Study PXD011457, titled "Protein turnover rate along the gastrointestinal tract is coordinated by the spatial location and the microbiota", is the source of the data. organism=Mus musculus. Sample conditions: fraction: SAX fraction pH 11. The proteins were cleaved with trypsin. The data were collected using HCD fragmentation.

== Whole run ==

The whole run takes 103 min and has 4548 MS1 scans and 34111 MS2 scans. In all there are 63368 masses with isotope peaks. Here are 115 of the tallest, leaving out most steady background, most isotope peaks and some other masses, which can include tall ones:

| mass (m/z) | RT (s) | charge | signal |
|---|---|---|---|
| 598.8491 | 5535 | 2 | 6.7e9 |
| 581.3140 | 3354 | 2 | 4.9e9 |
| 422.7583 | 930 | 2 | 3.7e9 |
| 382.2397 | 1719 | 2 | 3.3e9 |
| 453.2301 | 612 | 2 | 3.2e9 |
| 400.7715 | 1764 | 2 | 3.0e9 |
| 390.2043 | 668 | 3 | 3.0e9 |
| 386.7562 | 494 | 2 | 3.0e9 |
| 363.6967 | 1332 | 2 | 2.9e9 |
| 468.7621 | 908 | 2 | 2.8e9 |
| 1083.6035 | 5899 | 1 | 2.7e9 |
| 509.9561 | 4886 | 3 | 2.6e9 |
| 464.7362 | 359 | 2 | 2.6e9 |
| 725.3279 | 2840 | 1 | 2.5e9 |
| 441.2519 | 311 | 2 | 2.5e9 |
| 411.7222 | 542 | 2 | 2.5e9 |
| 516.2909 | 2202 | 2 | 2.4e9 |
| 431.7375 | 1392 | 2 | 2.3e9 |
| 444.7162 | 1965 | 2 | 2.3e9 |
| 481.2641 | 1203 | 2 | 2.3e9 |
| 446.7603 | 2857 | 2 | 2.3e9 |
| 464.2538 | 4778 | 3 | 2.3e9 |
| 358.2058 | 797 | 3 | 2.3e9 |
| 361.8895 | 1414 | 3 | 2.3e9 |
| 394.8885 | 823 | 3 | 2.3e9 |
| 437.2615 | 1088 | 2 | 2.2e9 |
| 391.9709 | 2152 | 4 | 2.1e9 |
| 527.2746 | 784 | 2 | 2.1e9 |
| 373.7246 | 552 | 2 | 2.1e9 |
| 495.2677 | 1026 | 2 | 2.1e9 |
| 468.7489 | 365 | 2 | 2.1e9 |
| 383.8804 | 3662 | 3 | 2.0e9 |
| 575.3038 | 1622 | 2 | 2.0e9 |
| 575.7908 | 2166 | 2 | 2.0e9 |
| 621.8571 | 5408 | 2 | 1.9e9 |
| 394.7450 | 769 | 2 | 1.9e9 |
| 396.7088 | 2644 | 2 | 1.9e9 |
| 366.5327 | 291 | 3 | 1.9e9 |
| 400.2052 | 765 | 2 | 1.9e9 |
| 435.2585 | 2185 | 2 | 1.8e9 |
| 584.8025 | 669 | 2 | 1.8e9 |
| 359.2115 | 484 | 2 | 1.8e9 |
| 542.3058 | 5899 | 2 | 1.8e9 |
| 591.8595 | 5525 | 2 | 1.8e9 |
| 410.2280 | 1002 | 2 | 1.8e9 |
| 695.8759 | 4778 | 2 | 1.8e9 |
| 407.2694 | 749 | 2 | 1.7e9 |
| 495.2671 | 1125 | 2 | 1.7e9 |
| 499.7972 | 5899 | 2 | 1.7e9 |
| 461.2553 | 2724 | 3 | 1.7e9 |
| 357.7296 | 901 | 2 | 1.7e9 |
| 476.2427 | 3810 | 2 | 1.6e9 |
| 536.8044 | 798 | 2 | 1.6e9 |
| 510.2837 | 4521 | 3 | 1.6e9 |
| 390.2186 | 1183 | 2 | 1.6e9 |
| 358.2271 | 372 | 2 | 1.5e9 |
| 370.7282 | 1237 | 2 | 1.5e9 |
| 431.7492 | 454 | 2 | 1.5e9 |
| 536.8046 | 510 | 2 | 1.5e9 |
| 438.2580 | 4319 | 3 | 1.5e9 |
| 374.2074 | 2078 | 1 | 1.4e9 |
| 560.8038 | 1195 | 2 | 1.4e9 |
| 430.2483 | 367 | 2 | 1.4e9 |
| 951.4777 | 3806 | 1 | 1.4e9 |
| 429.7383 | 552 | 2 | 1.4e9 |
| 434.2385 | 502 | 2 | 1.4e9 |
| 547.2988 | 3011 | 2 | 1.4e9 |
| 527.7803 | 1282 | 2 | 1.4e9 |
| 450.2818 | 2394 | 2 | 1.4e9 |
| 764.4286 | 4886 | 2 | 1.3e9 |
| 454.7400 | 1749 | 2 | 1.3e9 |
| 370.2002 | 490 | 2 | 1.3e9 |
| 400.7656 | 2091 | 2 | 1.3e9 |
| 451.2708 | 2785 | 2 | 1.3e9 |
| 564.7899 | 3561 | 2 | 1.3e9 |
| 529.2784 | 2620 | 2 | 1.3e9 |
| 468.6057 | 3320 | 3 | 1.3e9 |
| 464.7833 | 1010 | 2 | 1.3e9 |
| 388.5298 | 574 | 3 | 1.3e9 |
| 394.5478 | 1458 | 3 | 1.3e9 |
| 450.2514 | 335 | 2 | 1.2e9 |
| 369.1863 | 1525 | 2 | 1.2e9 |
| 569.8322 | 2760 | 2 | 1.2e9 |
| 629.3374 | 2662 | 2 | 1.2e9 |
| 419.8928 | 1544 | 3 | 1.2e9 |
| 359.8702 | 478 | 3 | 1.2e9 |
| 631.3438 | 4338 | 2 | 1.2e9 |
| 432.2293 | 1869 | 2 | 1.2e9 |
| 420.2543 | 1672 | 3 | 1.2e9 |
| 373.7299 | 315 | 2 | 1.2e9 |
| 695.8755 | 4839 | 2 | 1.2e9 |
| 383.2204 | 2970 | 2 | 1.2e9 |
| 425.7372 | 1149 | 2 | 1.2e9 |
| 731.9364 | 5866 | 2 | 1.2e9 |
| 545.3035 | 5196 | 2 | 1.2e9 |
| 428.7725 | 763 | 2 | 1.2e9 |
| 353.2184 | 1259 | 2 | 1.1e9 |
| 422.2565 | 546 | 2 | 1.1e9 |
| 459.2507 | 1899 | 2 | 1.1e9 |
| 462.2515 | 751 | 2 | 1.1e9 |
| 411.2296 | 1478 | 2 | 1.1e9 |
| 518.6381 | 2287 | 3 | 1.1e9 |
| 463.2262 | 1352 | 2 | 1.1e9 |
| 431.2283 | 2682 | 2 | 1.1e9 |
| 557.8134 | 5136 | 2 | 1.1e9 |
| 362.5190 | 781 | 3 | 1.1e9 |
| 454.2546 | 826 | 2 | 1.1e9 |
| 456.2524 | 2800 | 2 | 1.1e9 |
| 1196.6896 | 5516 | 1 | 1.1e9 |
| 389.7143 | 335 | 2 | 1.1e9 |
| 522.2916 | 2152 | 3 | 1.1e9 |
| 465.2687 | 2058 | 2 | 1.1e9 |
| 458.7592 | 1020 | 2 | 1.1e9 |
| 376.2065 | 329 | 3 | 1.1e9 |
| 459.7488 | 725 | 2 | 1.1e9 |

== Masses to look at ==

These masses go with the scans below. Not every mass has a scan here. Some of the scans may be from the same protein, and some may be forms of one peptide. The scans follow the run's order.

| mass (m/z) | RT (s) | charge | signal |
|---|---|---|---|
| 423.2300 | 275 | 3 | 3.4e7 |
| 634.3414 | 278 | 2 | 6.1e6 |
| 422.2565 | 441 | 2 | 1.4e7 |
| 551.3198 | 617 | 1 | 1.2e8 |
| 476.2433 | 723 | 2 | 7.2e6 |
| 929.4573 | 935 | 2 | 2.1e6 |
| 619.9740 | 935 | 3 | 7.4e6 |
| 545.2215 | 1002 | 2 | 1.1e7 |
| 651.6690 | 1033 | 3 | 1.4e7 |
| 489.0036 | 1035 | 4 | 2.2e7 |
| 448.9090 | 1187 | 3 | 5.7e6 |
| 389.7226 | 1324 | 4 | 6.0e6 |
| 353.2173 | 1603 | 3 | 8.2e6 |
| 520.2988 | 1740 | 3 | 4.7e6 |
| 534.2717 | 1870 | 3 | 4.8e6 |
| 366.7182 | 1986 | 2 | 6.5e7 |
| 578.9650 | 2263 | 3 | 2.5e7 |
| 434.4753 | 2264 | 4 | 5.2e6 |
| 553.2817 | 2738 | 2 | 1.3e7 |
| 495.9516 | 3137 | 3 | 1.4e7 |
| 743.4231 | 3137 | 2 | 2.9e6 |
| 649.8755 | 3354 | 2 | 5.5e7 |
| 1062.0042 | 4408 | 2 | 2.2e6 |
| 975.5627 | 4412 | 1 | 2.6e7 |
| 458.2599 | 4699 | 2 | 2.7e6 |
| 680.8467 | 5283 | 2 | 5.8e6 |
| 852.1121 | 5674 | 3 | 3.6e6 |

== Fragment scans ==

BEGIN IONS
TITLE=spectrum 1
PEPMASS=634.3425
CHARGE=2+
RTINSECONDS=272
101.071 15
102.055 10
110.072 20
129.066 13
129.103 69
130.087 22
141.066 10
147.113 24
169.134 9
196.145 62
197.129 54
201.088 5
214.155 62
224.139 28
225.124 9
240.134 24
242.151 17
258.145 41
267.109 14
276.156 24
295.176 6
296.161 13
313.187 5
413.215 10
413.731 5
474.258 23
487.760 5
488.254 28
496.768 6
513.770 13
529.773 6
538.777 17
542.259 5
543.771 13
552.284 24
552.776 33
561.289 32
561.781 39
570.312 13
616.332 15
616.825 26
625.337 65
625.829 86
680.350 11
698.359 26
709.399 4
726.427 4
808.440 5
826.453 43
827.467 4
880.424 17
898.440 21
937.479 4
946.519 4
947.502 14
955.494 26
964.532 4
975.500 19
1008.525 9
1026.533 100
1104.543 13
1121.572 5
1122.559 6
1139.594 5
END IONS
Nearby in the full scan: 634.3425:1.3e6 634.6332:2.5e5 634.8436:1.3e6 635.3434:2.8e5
Labelled peaks:
a1	101.071
imm. E	102.055
imm. H	110.072
y1-H2O	129.103
y1-NH3	130.087
y1	147.113
int(AE)	201.088
a2	214.155
b2-H2O	224.139
b2-NH3	225.124
b2	242.151
y2-H2O	258.145
int(EH)	267.109
y2	276.156
b3-H2O	295.176
b3-NH3	296.161
b3	313.187
y3	413.215
y6++	413.731
b8-H2O++	487.760
b8-NH3++	488.254
b8++	496.768
y8++	513.770
y4	542.259
b9-H2O++	552.284
b9-NH3++	552.776
b9++	561.289
y9++	570.312
precursor-H2O++	625.337
precursor-NH3++	625.829
y5-H2O	680.350
y5	698.359
b6-NH3	709.399
b6	726.427
y6-H2O	808.440
y6	826.453
y7-H2O	937.479
y7	955.494
b8-NH3	975.500
y8-H2O	1008.525
y8	1026.533
b9-NH3	1104.543
b9	1121.572
First choice: QLAEKREHEK (high)
Protein: Stathmin (Stmn1, P54227)

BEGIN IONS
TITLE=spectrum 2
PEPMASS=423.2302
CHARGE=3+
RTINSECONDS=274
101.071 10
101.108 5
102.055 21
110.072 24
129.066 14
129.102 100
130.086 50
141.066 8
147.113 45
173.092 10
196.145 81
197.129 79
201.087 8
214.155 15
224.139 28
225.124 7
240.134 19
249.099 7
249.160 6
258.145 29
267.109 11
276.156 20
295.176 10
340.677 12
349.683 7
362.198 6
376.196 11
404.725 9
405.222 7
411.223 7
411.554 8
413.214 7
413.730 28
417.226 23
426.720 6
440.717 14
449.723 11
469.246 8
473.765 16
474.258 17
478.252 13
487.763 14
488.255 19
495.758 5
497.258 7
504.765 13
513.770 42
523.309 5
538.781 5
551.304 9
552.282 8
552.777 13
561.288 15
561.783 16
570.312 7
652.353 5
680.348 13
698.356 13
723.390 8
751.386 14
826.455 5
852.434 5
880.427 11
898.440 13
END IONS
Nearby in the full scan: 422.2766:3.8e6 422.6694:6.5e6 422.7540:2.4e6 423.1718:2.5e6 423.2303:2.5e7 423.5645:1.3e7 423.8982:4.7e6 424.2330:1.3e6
Same neutral mass as scan 1, at another charge and at about the same time. Shared peaks include scan 1's y1, y2, y3, y5, y6, y6++, y8++ and y9++.
Labelled peaks:
a1	101.071
imm. K	101.108
imm. E	102.055
imm. H	110.072
y1-H2O	129.102
y1-NH3	130.086
y1	147.113
int(AE-CO)	173.092
int(AE)	201.087
a2	214.155
b2-H2O	224.139
b2-NH3	225.124
int(EH-H2O)	249.099
y2-H2O	258.145
int(EH)	267.109
y2	276.156
b3-H2O	295.176
y5-H2O++	340.677
y5++	349.683
y6-H2O++	404.725
y3	413.214
y6++	413.730
precursor-H2O+++	417.226
y7-H2O++	469.246
y7++	478.252
b8-H2O++	487.763
b8-NH3++	488.255
y8-H2O++	504.765
y8++	513.770
int(KREH)	551.304
b9-H2O++	552.282
b9-NH3++	552.777
b9++	561.288
y9++	570.312
y5-H2O	680.348
y5	698.356
y6	826.455
First choice: QLAEKREHEK (high)
Protein: Stathmin (Stmn1, P54227)

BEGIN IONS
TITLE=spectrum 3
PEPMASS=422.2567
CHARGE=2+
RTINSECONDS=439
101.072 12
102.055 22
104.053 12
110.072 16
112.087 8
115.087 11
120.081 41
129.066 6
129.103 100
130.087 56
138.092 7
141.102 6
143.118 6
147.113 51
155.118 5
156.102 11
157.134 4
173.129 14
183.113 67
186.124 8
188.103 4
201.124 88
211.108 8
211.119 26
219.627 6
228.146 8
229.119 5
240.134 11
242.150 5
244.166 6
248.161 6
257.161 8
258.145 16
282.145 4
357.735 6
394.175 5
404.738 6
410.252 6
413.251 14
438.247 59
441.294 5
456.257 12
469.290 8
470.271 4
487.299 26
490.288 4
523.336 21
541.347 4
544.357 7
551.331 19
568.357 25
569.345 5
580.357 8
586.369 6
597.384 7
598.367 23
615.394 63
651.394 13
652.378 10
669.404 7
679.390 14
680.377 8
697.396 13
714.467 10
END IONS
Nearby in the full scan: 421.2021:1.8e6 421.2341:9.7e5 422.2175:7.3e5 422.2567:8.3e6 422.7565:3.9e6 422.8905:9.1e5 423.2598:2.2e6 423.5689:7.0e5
Labelled peaks:
imm. Q	101.072
a1	102.055
imm. R-NH3	112.087
y1-H2O	129.103
y1-NH3	130.087
y1	147.113
a2	201.124
b2-H2O	211.108
b4-H2O++	219.627
int(AR)	228.146
b2	229.119
int(LQ)	242.150
y2-H2O	257.161
y2-NH3	258.145
b3-H2O	282.145
y6++	357.735
precursor-H2O++	413.251
b4-H2O	438.247
b4	456.257
int(ARLQ)	469.290
a5	541.347
y4	544.357
b5-H2O	551.331
b5	569.345
y5-NH3	598.367
y5	615.394
a6	669.404
b6-H2O	679.390
b6-NH3	680.377
b6	697.396
y6	714.467
First choice: EVARLQK (high)
Protein: Golgin subfamily A member 4 (Golga4, Q91VW5)

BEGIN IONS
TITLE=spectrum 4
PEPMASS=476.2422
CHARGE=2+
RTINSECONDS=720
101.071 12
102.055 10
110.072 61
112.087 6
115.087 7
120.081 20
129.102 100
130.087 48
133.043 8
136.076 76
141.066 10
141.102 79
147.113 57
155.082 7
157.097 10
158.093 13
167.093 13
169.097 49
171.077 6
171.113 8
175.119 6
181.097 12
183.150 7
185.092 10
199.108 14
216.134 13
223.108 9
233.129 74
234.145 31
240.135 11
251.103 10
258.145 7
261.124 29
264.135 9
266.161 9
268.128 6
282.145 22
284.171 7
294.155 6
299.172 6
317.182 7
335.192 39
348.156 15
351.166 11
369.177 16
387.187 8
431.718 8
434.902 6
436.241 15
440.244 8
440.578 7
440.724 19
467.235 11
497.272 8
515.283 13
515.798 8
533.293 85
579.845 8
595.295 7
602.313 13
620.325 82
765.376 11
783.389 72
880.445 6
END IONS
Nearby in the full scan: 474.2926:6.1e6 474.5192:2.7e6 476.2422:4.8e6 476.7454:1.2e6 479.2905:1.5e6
Labelled peaks:
y1-H2O	129.102
y1-NH3	130.087
imm. Y	136.076
a2	141.102
y1	147.113
int(SP-CO)	157.097
b2	169.097
int(PT-CO)	171.113
int(PT-H2O)	181.097
int(SP)	185.092
int(PT)	199.108
y2-H2O	216.134
int(YS-CO)	223.108
int(PY-CO)	233.129
y2	234.145
int(YS)	251.103
y5-H2O++	258.145
int(PY)	261.124
y3-H2O	317.182
y3	335.192
int(PYS)	348.156
int(SPTT)	387.187
y8-H2O++	431.718
y4	436.241
y8++	440.724
precursor-H2O++	467.235
y5-H2O	515.283
y5	533.293
y6-H2O	602.313
y6	620.325
y7-H2O	765.376
y7	783.389
y8	880.445
First choice: APYSPTTSK (high)
Protein: Deubiquitinating protein VCPIP1 (Vcpip1, Q8CDG3)

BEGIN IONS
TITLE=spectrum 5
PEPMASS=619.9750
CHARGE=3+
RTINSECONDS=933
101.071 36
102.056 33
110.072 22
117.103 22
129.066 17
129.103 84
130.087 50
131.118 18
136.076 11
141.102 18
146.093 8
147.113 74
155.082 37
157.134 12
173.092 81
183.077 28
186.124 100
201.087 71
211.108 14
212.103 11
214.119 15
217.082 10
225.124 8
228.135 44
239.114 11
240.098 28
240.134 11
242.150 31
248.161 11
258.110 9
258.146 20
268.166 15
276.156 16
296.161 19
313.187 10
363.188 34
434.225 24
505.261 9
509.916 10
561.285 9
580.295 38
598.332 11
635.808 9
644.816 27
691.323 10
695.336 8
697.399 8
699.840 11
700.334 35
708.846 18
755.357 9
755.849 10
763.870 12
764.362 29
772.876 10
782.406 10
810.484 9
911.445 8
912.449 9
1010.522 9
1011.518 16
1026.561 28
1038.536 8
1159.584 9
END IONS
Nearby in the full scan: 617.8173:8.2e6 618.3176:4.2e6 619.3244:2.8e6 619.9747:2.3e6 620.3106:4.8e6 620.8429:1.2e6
Labelled peaks:
imm. Q	101.071
a1	102.056
y1-H2O	129.103
y1-NH3	130.087
y1	147.113
a2	173.092
b2-H2O	183.077
b2	201.087
int(SE)	217.082
int(QE-H2O)	240.098
int(LQ)	242.150
int(QE)	258.110
y2-H2O	258.146
y2	276.156
b3-H2O	296.161
int(ALQ)	313.187
y3	363.188
y4	434.225
y5	505.261
y11++	580.295
y12-H2O++	635.808
y12++	644.816
y13-H2O++	699.840
y13-NH3++	700.334
y13++	708.846
y14-H2O++	763.870
y14-NH3++	764.362
y14++	772.876
y11	1159.584
First choice: EALQQEGGQQRQAASEK (high)
Protein: Golgin subfamily A member 4 (Golga4, Q91VW5)

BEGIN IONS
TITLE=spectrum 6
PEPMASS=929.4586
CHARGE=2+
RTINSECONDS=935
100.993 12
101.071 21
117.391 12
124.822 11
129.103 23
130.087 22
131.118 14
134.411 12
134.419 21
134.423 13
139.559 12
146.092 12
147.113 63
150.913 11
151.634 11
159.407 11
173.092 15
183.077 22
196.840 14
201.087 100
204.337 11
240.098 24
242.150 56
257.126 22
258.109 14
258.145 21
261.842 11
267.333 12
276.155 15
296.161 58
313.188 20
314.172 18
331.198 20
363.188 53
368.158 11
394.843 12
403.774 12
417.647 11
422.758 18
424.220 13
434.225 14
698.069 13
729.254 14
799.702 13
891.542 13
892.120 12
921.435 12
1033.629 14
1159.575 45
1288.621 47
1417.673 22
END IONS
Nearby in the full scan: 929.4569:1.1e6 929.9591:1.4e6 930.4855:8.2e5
The same neutral mass as scan 5, in a different charge state and at about the same time. Shared peaks include scan 5's b2, y1, y2, y3, y4 and y11.
Labelled peaks:
imm. Q	101.071
y1-H2O	129.103
y1-NH3	130.087
y1	147.113
a2	173.092
b2-H2O	183.077
b2	201.087
int(QE-H2O)	240.098
int(LQ)	242.150
int(QQ)	257.126
int(QE)	258.109
y2-H2O	258.145
y2	276.155
b3-H2O	296.161
int(ALQ)	313.188
b3	314.172
y3	363.188
b4-H2O	424.220
y4	434.225
y11	1159.575
y12	1288.621
First choice: EALQQEGGQQRQAASEK (high)
Protein: Golgin subfamily A member 4 (Golga4, Q91VW5)

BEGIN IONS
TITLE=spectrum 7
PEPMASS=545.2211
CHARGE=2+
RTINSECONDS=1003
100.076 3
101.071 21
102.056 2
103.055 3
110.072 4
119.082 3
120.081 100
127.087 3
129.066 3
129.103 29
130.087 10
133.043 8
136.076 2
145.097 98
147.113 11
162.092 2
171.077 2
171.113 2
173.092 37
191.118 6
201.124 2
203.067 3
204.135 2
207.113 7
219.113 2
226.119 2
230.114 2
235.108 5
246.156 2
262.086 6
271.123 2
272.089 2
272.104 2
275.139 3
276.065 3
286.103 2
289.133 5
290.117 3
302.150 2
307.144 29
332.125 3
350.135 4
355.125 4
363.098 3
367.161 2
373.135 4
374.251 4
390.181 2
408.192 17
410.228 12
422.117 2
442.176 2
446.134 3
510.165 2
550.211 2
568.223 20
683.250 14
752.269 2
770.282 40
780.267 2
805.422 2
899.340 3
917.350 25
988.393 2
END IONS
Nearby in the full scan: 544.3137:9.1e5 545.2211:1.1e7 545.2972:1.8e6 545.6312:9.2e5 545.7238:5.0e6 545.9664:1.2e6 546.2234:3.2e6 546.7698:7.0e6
Labelled peaks:
imm. F	120.081
y1-H2O	129.103
y1-NH3	130.087
imm. C(cam)	133.043
a2	145.097
y1	147.113
b2	173.092
int(AF-CO)	191.118
int(SD)	203.067
int(FS-CO)	207.113
int(AF)	219.113
int(FS)	235.108
int(C[Carbamidomethyl]T)	262.086
int(DC[Carbamidomethyl])	276.065
y2-H2O	289.133
y2-NH3	290.117
b3-H2O	302.150
y2	307.144
int(FSD-H2O)	332.125
int(FSD)	350.135
int(SDC[Carbamidomethyl])	363.098
y3-H2O	390.181
y3	408.192
int(C[Carbamidomethyl]TC[Carbamidomethyl])	422.117
int(FSDC[Carbamidomethyl])	510.165
y4-H2O	550.211
y4	568.223
y5	683.250
y6-H2O	752.269
y6	770.282
y7-H2O	899.340
y7	917.350
y8	988.393
First choice: TAFSDC[Carbamidomethyl]TC[Carbamidomethyl]K (high)
Protein: ADP-ribosylation factor-related protein 1 (Arfrp1, Q8BXL7)

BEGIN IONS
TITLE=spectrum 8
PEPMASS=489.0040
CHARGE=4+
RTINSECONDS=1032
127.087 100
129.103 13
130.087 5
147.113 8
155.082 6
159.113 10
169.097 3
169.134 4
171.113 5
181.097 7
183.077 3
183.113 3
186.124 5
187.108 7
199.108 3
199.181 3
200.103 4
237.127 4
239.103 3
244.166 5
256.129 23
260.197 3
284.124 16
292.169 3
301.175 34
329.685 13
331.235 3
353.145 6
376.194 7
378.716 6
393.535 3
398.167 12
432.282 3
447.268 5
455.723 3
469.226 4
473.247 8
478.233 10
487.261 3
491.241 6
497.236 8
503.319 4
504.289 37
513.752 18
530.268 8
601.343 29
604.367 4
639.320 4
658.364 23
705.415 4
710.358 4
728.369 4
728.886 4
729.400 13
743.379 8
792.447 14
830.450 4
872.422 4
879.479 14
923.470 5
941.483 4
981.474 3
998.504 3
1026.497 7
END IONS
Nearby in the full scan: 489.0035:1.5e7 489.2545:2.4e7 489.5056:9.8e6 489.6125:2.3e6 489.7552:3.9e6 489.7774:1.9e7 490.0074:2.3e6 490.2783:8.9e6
Labelled peaks:
a1	127.087
y1-H2O	129.103
y1-NH3	130.087
y1	147.113
b1	155.082
int(AP)	169.097
int(VA)	171.113
int(PT-H2O)	181.097
y2-H2O	186.124
y2-NH3	187.108
int(PT)	199.108
a2	256.129
b2	284.124
y6-H2O++	292.169
y6++	301.175
y7++	329.685
b3	398.167
y4	447.268
b9-H2O++	469.226
b9++	478.233
y5-NH3	487.261
b4	497.236
y5	504.289
b10++	513.752
y6	601.343
b13-H2O++	639.320
y7	658.364
y16++	728.886
y8	729.400
y9	830.450
a10	998.504
b10	1026.497
First choice: [Carbamidomethyl]-PENVASRSGAPTAGPGSRGK (fairly high)
Protein: T-complex protein 1 subunit delta (Cct4, P80315)

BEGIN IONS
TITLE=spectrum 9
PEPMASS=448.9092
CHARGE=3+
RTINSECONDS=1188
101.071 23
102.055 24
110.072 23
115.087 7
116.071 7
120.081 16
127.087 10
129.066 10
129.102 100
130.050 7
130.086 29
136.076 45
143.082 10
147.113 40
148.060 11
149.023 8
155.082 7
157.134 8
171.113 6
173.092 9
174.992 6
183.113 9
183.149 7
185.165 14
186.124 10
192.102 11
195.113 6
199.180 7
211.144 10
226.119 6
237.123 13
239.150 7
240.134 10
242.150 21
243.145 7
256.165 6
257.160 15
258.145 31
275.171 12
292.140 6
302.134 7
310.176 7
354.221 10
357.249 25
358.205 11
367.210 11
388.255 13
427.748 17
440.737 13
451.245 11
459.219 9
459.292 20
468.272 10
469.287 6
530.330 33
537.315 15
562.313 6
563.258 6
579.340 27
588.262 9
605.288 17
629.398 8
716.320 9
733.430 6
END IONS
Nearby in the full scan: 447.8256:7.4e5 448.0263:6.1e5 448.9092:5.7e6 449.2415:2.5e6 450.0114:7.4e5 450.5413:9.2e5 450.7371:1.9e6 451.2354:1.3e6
Labelled peaks:
imm. Q	101.071
imm. E	102.055
y1-H2O	129.102
y1-NH3	130.086
y1	147.113
b2-NH3	226.119
int(VAA)	242.150
b2	243.145
int(AAL)	256.165
y2-H2O	257.160
y2-NH3	258.145
y2	275.171
y3	388.255
b4	459.219
y4	459.292
y5	530.330
b5	588.262
y6	629.398
b6	716.320
First choice: KNSEEQVAALQK (high)
Protein: Golgin subfamily A member 4 (Golga4, Q91VW5)

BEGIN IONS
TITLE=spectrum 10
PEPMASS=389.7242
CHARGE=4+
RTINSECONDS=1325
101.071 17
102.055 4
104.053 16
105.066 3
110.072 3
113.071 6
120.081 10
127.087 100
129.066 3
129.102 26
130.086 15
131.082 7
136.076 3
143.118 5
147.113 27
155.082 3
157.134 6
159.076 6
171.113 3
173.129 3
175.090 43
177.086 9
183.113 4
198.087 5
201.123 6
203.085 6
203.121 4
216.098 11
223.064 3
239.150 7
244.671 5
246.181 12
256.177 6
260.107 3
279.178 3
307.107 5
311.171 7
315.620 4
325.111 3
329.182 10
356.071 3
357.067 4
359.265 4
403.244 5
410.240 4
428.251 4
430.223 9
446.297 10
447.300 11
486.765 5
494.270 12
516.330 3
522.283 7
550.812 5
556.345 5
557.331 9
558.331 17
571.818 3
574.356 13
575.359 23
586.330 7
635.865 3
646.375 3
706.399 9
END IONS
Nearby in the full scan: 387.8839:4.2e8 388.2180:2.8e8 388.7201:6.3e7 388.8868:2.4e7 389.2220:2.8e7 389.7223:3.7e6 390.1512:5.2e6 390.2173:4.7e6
Labelled peaks: no assignments
First choice: no reliable match

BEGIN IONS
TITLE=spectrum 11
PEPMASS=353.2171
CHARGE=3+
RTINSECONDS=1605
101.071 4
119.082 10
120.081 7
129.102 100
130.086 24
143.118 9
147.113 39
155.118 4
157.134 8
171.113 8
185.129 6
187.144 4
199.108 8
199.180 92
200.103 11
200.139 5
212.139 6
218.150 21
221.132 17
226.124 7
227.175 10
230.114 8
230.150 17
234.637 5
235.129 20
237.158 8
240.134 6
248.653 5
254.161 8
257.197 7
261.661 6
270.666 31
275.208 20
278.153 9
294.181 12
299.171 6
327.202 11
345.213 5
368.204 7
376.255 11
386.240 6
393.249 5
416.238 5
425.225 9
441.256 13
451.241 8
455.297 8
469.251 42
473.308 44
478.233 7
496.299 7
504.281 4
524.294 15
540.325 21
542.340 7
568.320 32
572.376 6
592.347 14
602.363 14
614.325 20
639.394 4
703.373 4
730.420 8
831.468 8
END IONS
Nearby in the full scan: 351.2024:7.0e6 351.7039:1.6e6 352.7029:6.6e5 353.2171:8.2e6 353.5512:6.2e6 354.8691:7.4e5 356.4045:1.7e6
Labelled peaks:
imm. Q	101.071
y1-H2O	129.102
y1-NH3	130.086
y1	147.113
a2	199.180
y2-H2O	200.139
y2	218.150
b2	227.175
y7++	416.238
y5	602.363
y6	730.420
y7	831.468
First choice: LITQLRDAK (high)
Protein: Golgin subfamily A member 4 (Golga4, Q91VW5)

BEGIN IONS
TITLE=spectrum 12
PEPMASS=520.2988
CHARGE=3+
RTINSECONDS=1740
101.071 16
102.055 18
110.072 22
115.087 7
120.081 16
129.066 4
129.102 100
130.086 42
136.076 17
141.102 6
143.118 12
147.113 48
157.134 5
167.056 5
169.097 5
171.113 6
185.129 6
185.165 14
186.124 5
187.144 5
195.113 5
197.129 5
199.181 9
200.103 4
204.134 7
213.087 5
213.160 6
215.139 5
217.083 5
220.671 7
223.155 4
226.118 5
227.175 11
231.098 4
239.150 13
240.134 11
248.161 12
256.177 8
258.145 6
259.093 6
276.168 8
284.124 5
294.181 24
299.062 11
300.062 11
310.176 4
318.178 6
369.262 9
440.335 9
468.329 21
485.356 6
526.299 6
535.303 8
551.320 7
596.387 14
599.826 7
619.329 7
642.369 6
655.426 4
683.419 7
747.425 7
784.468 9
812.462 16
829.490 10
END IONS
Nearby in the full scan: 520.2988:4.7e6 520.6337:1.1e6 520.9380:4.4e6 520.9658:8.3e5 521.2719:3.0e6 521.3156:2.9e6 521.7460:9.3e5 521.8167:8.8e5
Labelled peaks:
imm. Q	101.071
imm. E	102.055
b2-NH3++	120.081
y1-H2O	129.102
y1-NH3	130.086
y1	147.113
b2-NH3	239.150
y2	248.161
b2	256.177
b3	369.262
a4	440.335
b4	468.329
b9-H2O++	526.299
b9++	535.303
b5	596.387
b10++	599.826
y5	619.329
a6	655.426
b6	683.419
y6	747.425
a7	784.468
b7	812.462
First choice: VRIVQSEKEELTK (high)
Protein: Golgin subfamily A member 4 (Golga4, Q91VW5)

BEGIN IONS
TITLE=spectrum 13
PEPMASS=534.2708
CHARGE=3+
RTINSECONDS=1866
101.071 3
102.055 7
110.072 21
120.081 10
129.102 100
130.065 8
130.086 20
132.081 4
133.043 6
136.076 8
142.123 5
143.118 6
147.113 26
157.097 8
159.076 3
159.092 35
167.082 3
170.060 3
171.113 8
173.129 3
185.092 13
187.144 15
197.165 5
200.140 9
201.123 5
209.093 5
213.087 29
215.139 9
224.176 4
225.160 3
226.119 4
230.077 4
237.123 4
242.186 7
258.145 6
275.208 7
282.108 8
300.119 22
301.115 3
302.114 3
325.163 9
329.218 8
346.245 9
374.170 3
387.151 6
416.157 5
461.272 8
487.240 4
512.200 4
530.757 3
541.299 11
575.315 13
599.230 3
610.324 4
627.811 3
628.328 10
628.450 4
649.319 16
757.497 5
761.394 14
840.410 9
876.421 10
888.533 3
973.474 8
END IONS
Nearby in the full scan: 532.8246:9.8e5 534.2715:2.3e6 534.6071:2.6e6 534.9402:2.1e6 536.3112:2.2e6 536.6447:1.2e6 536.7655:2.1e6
Labelled peaks:
y1-H2O	129.102
y1-NH3	130.086
y1	147.113
imm. W	159.092
b2-H2O	224.176
b2-NH3	225.160
b2	242.186
y2	275.208
int(SPD-H2O)	282.108
int(SPD)	300.119
int(NDA)	301.115
b3	329.218
y3	346.245
int(SPDS)	387.151
int(DWN)	416.157
y4	461.272
y8++	487.240
int(PDSPD)	512.200
y9++	530.757
b5	541.299
y5	575.315
b6-H2O	610.324
b6	628.328
y6	761.394
b8	840.410
y7	876.421
y8	973.474
First choice: KLSPDSPDWNDAKK (high)
Protein: FYVE, RhoGEF and PH domain-containing protein 4 (Fgd4, Q91ZT5)

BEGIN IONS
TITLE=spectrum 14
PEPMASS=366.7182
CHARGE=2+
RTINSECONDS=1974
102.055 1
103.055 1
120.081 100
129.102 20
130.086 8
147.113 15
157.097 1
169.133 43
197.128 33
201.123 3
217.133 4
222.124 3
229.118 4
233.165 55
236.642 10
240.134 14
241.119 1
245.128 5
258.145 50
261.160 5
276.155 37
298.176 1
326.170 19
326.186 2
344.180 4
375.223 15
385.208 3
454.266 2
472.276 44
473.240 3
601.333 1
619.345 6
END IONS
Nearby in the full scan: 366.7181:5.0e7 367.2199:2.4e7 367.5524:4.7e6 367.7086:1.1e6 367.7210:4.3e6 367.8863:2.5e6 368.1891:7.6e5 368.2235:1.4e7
Labelled peaks: no assignments
First choice: no peptide assigned

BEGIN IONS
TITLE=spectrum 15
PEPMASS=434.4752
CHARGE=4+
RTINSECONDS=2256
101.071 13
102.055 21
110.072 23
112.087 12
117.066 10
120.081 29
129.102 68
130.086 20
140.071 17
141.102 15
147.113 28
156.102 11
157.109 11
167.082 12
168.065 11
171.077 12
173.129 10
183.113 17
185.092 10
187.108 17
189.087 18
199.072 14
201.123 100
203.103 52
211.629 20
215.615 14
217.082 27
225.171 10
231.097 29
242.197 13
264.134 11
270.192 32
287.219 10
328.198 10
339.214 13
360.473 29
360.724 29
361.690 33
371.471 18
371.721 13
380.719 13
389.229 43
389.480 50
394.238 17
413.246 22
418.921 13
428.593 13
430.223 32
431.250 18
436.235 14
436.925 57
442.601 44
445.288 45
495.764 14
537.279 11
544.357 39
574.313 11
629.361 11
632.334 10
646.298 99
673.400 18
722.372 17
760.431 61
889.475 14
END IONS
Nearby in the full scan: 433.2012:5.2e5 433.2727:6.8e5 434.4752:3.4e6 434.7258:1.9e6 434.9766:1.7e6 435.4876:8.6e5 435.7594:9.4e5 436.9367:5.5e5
Labelled peaks:
imm. E	102.055
imm. R-NH3	112.087
y1-H2O	129.102
y1-NH3	130.086
y1	147.113
y2-NH3	201.123
b3++	215.615
a2	242.197
b2	270.192
y6-H2O++	328.198
y7++	380.719
b3	430.223
y8-H2O++	436.235
y4	445.288
y9++	495.764
y5	544.357
b5	646.298
y6	673.400
y7	760.431
y8	889.475
First choice: RLC[Carbamidomethyl]TDVTESEVARAK (high)
Protein: Mitochondrial-processing peptidase subunit beta (Pmpcb, Q9CXT8)

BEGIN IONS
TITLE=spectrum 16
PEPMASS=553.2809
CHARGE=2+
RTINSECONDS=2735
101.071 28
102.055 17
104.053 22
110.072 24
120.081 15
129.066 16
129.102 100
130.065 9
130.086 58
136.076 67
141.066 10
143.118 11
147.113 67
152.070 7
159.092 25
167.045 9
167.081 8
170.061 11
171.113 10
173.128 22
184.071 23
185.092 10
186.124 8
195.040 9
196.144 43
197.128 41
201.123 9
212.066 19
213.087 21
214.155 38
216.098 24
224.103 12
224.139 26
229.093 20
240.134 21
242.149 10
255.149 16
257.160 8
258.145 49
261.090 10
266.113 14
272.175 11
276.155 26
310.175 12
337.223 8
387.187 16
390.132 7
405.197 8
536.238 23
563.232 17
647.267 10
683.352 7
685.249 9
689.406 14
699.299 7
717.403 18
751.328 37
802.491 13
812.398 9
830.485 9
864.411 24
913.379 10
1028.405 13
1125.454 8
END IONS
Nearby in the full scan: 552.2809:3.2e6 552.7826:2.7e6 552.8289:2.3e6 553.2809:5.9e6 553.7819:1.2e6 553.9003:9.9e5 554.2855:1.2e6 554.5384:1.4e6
Labelled peaks:
a1	101.071
imm. E	102.055
imm. M	104.053
y1-H2O	129.102
y1-NH3	130.086
y1	147.113
a2	214.155
b2-H2O	224.139
b2	242.149
y2-H2O	258.145
y2	276.155
b3-H2O	337.223
y3-H2O	387.187
int(MEE)	390.132
y3	405.197
y4	536.238
y5-NH3	647.267
b6-H2O	683.352
y6	751.328
b7-H2O	812.398
y7	864.411
First choice: QLLSQMEEK (high)
Protein: Golgin subfamily A member 4 (Golga4, Q91VW5)

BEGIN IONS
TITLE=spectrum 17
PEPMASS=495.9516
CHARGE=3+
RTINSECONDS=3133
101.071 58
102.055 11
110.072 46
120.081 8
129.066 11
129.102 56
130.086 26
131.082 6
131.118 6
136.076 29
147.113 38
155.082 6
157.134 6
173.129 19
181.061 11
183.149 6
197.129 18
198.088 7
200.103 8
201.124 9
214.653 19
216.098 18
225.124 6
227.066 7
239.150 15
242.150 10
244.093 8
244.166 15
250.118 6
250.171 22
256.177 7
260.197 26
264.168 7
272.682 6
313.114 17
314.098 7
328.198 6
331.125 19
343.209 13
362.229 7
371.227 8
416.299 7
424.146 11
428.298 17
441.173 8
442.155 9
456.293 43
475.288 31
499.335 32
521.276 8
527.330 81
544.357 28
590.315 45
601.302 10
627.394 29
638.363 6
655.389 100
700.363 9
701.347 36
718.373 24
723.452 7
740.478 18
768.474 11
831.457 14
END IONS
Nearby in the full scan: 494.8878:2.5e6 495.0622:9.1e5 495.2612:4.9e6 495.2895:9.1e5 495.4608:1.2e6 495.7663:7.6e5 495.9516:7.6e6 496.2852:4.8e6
Labelled peaks:
imm. Q	101.071
b2-NH3++	120.081
y1-H2O	129.102
y1-NH3	130.086
y1	147.113
int(SL-CO)	173.129
int(SQ-H2O)	198.088
int(AQ)	200.103
int(SL)	201.124
int(SQ)	216.098
b2-NH3	239.150
int(QL)	242.150
int(QD)	244.093
b2	256.177
y2	260.197
b5++	264.168
int(QDS-H2O)	313.114
b6++	328.198
int(QDS)	331.125
b3	343.209
y3-NH3	371.227
a4	428.298
b4	456.293
y4	475.288
a5	499.335
b5	527.330
y5	590.315
a6	627.394
b6-NH3	638.363
b6	655.389
y6-H2O	700.363
y6-NH3	701.347
y6	718.373
a7	740.478
b7	768.474
y7	831.457
First choice: VRSLAQLQDSQLK (high)
Protein: Golgin subfamily A member 4 (Golga4, Q91VW5)

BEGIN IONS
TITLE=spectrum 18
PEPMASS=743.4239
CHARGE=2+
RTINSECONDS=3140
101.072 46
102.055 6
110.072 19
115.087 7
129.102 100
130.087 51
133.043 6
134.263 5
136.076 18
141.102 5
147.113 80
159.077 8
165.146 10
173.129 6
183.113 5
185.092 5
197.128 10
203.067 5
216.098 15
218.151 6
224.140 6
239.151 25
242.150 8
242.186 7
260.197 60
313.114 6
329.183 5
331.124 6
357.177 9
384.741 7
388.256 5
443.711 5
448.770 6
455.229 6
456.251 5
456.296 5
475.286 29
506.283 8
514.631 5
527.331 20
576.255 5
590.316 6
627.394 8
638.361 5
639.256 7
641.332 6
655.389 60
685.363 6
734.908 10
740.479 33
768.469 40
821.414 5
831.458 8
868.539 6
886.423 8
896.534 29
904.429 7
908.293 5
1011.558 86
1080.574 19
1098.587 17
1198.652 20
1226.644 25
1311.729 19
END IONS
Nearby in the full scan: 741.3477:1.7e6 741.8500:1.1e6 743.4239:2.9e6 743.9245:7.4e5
Same neutral mass as scan 17, in a different charge state and at about the same time. Recurring here: scan 17's b5, b6, b7, y1, y2, y4, y5 and y7.
Labelled peaks:
imm. Q	101.072
y1-H2O	129.102
y1-NH3	130.087
y1	147.113
int(DS)	203.067
int(SQ)	216.098
b2-NH3	239.151
int(QL)	242.150
y2-H2O	242.186
y2	260.197
int(QDS-H2O)	313.114
int(SQL)	329.183
int(QDS)	331.124
int(LQD)	357.177
b7++	384.741
y3	388.256
b8++	448.770
b4	456.296
y4	475.286
b9++	506.283
b5	527.331
y5	590.316
a6	627.394
b6-NH3	638.361
b6	655.389
precursor-NH3++	734.908
a7	740.479
b7	768.469
y7	831.458
a8	868.539
b8	896.534
b9	1011.558
b10-H2O	1080.574
b10	1098.587
a11	1198.652
b11	1226.644
First choice: VRSLAQLQDSQLK (high)
Protein: Golgin subfamily A member 4 (Golga4, Q91VW5)

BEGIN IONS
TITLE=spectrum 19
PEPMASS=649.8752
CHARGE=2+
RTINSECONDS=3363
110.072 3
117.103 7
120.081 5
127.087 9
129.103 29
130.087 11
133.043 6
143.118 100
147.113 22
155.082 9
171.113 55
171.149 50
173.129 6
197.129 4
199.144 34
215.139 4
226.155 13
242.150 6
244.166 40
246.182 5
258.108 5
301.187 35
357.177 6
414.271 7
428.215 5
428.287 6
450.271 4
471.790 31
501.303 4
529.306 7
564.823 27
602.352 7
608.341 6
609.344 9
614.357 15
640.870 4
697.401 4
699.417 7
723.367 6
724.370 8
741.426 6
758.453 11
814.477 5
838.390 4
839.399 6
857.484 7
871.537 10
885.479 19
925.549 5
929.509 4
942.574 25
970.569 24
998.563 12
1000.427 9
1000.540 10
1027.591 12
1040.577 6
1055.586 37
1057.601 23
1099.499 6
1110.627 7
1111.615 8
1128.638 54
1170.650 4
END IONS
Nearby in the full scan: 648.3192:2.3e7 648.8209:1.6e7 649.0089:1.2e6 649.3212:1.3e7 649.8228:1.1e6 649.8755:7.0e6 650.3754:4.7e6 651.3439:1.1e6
Labelled peaks:
int(GP-CO)	127.087
y1-H2O	129.103
y1-NH3	130.087
a2	143.118
y1	147.113
int(GP)	155.082
b2	171.113
y2-H2O	226.155
b3	242.150
y2	244.166
int(ADA)	258.108
y3	301.187
b4	357.177
y4	414.271
b5	428.215
y9++	471.790
y5	501.303
y10++	529.306
y11++	564.823
y6	602.352
y12++	614.357
precursor-H2O++	640.870
b7	697.401
y7-NH3	741.426
y7	758.453
a9	857.484
y8	871.537
b9	885.479
y9-NH3	925.549
y9	942.574
a10	970.569
b10	998.563
a11	1027.591
y10-NH3	1040.577
b11	1055.586
y10	1057.601
y11-H2O	1110.627
y11-NH3	1111.615
y11	1128.638
First choice: AVADAIRTSLGPK (high)
Protein: T-complex protein 1 subunit delta (Cct4, P80315)

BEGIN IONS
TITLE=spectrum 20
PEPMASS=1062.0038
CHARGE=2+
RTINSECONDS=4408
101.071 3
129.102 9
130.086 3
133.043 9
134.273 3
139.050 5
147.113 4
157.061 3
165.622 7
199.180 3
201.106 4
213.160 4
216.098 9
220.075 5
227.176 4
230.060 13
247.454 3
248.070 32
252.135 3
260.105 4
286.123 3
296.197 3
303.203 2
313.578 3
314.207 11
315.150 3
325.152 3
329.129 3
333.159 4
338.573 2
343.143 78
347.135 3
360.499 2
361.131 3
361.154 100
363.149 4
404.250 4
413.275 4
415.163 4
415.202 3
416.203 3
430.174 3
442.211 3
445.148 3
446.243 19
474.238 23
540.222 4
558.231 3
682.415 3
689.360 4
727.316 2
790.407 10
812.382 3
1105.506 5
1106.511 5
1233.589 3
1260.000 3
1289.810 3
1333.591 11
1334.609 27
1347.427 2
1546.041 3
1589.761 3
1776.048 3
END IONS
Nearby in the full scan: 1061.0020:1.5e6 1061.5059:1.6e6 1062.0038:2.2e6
Labelled peaks:
imm. Q	101.071
y1-H2O	129.102
y1-NH3	130.086
a1	133.043
y1	147.113
int(LI-CO)	199.180
int(IV)	213.160
int(SQ)	216.098
a2	220.075
int(LI)	227.176
b2-H2O	230.060
b2	248.070
int(PMG)	286.123
int(SLI-H2O)	296.197
y3	303.203
int(SLI)	314.207
a3	333.159
b3-H2O	343.143
b3	361.154
y4	404.250
int(SLIV)	413.275
int(PMGE)	415.163
a4	446.243
b4	474.238
y7	689.360
y8	790.407
y11	1105.506
y11 isotope	1106.511
y13	1333.591
First choice: C[Carbamidomethyl]SLIVSQPMGEETGNNTGVK via the M+2 peak (high)
Protein: Golgin subfamily A member 4 (Golga4, Q91VW5)

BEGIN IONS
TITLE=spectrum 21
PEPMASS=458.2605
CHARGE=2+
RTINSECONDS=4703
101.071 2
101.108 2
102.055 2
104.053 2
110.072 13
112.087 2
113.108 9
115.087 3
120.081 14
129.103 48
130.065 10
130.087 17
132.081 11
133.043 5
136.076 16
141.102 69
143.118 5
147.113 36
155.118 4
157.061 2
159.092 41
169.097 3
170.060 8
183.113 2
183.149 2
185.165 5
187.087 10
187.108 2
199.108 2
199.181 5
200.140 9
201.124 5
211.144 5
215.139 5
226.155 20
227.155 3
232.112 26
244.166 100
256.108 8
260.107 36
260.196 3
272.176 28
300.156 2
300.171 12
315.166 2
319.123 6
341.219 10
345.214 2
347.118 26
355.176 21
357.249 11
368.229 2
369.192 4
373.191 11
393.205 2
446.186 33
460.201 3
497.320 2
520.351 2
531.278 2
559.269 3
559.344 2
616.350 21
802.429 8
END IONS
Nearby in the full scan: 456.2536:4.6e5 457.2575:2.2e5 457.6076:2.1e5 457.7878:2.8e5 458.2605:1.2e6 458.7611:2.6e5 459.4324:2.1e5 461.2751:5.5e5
Labelled peaks:
imm. K	101.108
y1-H2O	129.103
y1-NH3	130.087
imm. C(cam)	133.043
y1	147.113
imm. W	159.092
y2-H2O	226.155
y2	244.166
a2	272.176
b2	300.171
y3	357.249
int(C[Carbamidomethyl]VI)	373.191
y6-NH3++	393.205
int(WC[Carbamidomethyl]V)	446.186
b3	460.201
a4	531.278
b4	559.269
y5	616.350
y6	802.429
First choice: IWC[Carbamidomethyl]VIPK (high)
Protein: FYVE, RhoGEF and PH domain-containing protein 4 (Fgd4, Q91ZT5)

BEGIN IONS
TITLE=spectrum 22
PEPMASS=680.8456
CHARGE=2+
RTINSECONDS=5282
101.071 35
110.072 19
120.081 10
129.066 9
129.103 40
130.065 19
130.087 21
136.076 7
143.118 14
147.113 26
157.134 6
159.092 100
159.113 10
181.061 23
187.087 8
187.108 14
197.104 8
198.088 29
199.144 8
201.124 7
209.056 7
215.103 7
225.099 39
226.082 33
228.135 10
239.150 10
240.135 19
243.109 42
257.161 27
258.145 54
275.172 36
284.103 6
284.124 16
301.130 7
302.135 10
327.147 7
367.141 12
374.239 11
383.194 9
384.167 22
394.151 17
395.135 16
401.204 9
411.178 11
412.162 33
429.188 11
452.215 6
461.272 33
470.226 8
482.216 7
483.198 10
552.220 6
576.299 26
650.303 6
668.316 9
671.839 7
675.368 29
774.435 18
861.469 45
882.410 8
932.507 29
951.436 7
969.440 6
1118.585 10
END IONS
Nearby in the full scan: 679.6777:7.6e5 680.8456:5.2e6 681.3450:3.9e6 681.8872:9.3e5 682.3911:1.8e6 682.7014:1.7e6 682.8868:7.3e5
Labelled peaks:
a1	101.071
y1-H2O	129.103
y1-NH3	130.087
y1	147.113
imm. W	159.092
int(SV-CO)	159.113
int(SV)	187.108
int(VV)	199.144
int(VD)	215.103
b2-H2O	225.099
b2-NH3	226.082
int(VQ)	228.135
b2	243.109
y2-H2O	257.161
y2-NH3	258.145
y2	275.172
int(VDS-H2O)	284.124
int(NW)	301.130
int(VDS)	302.135
y3	374.239
int(SVVD)	401.204
b3-H2O	411.178
b3-NH3	412.162
b3	429.188
y4	461.272
b4-H2O	482.216
b4-NH3	483.198
y5	576.299
b6-H2O	668.316
precursor-H2O++	671.839
y6	675.368
y7	774.435
y8	861.469
b8-H2O	882.410
y9	932.507
b9-H2O	969.440
y10	1118.585
First choice: QNWASVVDSVQK (high)
Protein: Golgin subfamily A member 4 (Golga4, Q91VW5)

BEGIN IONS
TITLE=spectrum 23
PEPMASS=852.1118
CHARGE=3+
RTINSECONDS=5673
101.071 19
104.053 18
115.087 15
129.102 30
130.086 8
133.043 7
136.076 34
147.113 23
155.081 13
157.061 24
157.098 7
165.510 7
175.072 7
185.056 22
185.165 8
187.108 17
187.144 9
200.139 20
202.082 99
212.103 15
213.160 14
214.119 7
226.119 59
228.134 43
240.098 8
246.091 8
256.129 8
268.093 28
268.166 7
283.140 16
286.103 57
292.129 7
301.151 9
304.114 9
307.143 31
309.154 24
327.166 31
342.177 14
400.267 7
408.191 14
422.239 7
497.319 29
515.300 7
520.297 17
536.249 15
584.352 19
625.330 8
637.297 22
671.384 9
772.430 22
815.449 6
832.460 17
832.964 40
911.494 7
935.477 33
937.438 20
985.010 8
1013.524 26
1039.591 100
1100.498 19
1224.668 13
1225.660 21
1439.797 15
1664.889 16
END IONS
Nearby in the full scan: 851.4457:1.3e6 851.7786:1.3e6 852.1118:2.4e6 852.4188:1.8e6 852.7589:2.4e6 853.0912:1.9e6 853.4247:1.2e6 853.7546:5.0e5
Labelled peaks:
imm. Q	101.071
imm. M	104.053
y1-H2O	129.102
y1-NH3	130.086
y1	147.113
a2	175.072
b2-H2O	185.056
int(PGL)	268.166
int(GQP)	283.140
b3-H2O	286.103
b3	304.114
int(PQT-H2O)	309.154
int(PQT)	327.166
int(NLN)	342.177
y3	400.267
y4	497.319
y10++	520.297
y5	584.352
int(PQTLGQ)	625.330
y6	671.384
y7	772.430
y16++	832.460
y16++ isotope	832.964
y10	1039.591
y12	1224.668
First choice: DSTMNLNIPQTLGQPGLTSSPPRK via the M+2 peak (fairly high)
Protein: FYVE, RhoGEF and PH domain-containing protein 4 (Fgd4, Q91ZT5)

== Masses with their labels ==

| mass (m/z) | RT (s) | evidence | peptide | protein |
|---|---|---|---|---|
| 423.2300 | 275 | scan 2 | QLAEKREHEK | Stmn1 |
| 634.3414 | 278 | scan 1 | QLAEKREHEK | Stmn1 |
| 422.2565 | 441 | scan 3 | EVARLQK | Golga4 |
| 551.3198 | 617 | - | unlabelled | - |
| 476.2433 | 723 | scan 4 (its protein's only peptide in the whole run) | APYSPTTSK | Vcpip1 (rests on one peptide) |
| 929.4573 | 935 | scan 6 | EALQQEGGQQRQAASEK | Golga4 |
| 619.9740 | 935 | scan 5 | EALQQEGGQQRQAASEK | Golga4 |
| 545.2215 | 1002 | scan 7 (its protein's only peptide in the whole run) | TAFSDC[Carbamidomethyl]TC[Carbamidomethyl]K | Arfrp1 (rests on one peptide) |
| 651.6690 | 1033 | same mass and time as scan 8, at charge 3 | [Carbamidomethyl]-PENVASRSGAPTAGPGSRGK | Cct4 |
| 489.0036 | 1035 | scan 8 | [Carbamidomethyl]-PENVASRSGAPTAGPGSRGK | Cct4 |
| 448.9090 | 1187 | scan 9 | KNSEEQVAALQK | Golga4 |
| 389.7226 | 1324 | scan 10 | unlabelled | - |
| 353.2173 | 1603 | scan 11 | LITQLRDAK | Golga4 |
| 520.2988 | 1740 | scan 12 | VRIVQSEKEELTK | Golga4 |
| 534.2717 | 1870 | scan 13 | KLSPDSPDWNDAKK | Fgd4 |
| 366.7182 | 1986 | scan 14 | unlabelled | - |
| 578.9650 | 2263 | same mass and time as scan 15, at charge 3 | RLC[Carbamidomethyl]TDVTESEVARAK | Pmpcb |
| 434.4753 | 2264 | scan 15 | RLC[Carbamidomethyl]TDVTESEVARAK | Pmpcb |
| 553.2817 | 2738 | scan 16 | QLLSQMEEK | Golga4 |
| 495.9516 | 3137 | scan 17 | VRSLAQLQDSQLK | Golga4 |
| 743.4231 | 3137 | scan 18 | VRSLAQLQDSQLK | Golga4 |
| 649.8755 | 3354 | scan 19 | AVADAIRTSLGPK | Cct4 |
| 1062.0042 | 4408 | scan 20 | C[Carbamidomethyl]SLIVSQPMGEETGNNTGVK via the M+2 peak | Golga4 |
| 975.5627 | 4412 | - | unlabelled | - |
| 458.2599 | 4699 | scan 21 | IWC[Carbamidomethyl]VIPK | Fgd4 |
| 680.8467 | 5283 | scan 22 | QNWASVVDSVQK | Golga4 |
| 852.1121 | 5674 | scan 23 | DSTMNLNIPQTLGQPGLTSSPPRK via the M+2 peak | Fgd4 |

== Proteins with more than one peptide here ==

- Scans 3, 5, 6, 9, 11, 12, 16, 17, 18, 20 and 22: 9 peptides of Golgin subfamily A member 4 (Golga4, Q91VW5). These scans cover residues 364-372, 492-503, 897-909, 1095-1107, 1336-1352, 1668-1676, 1820-1851 and 1956-1962 of its 2238 residues.
- Scans 8 and 19: 2 peptides of T-complex protein 1 subunit delta (Cct4, P80315). These scans cover residues 2-21 and 43-55 of its 539 residues.
- Scans 13, 21 and 23: 3 peptides of FYVE, RhoGEF and PH domain-containing protein 4 (Fgd4, Q91ZT5). These scans cover residues 42-65, 365-378 and 662-668 of its 766 residues.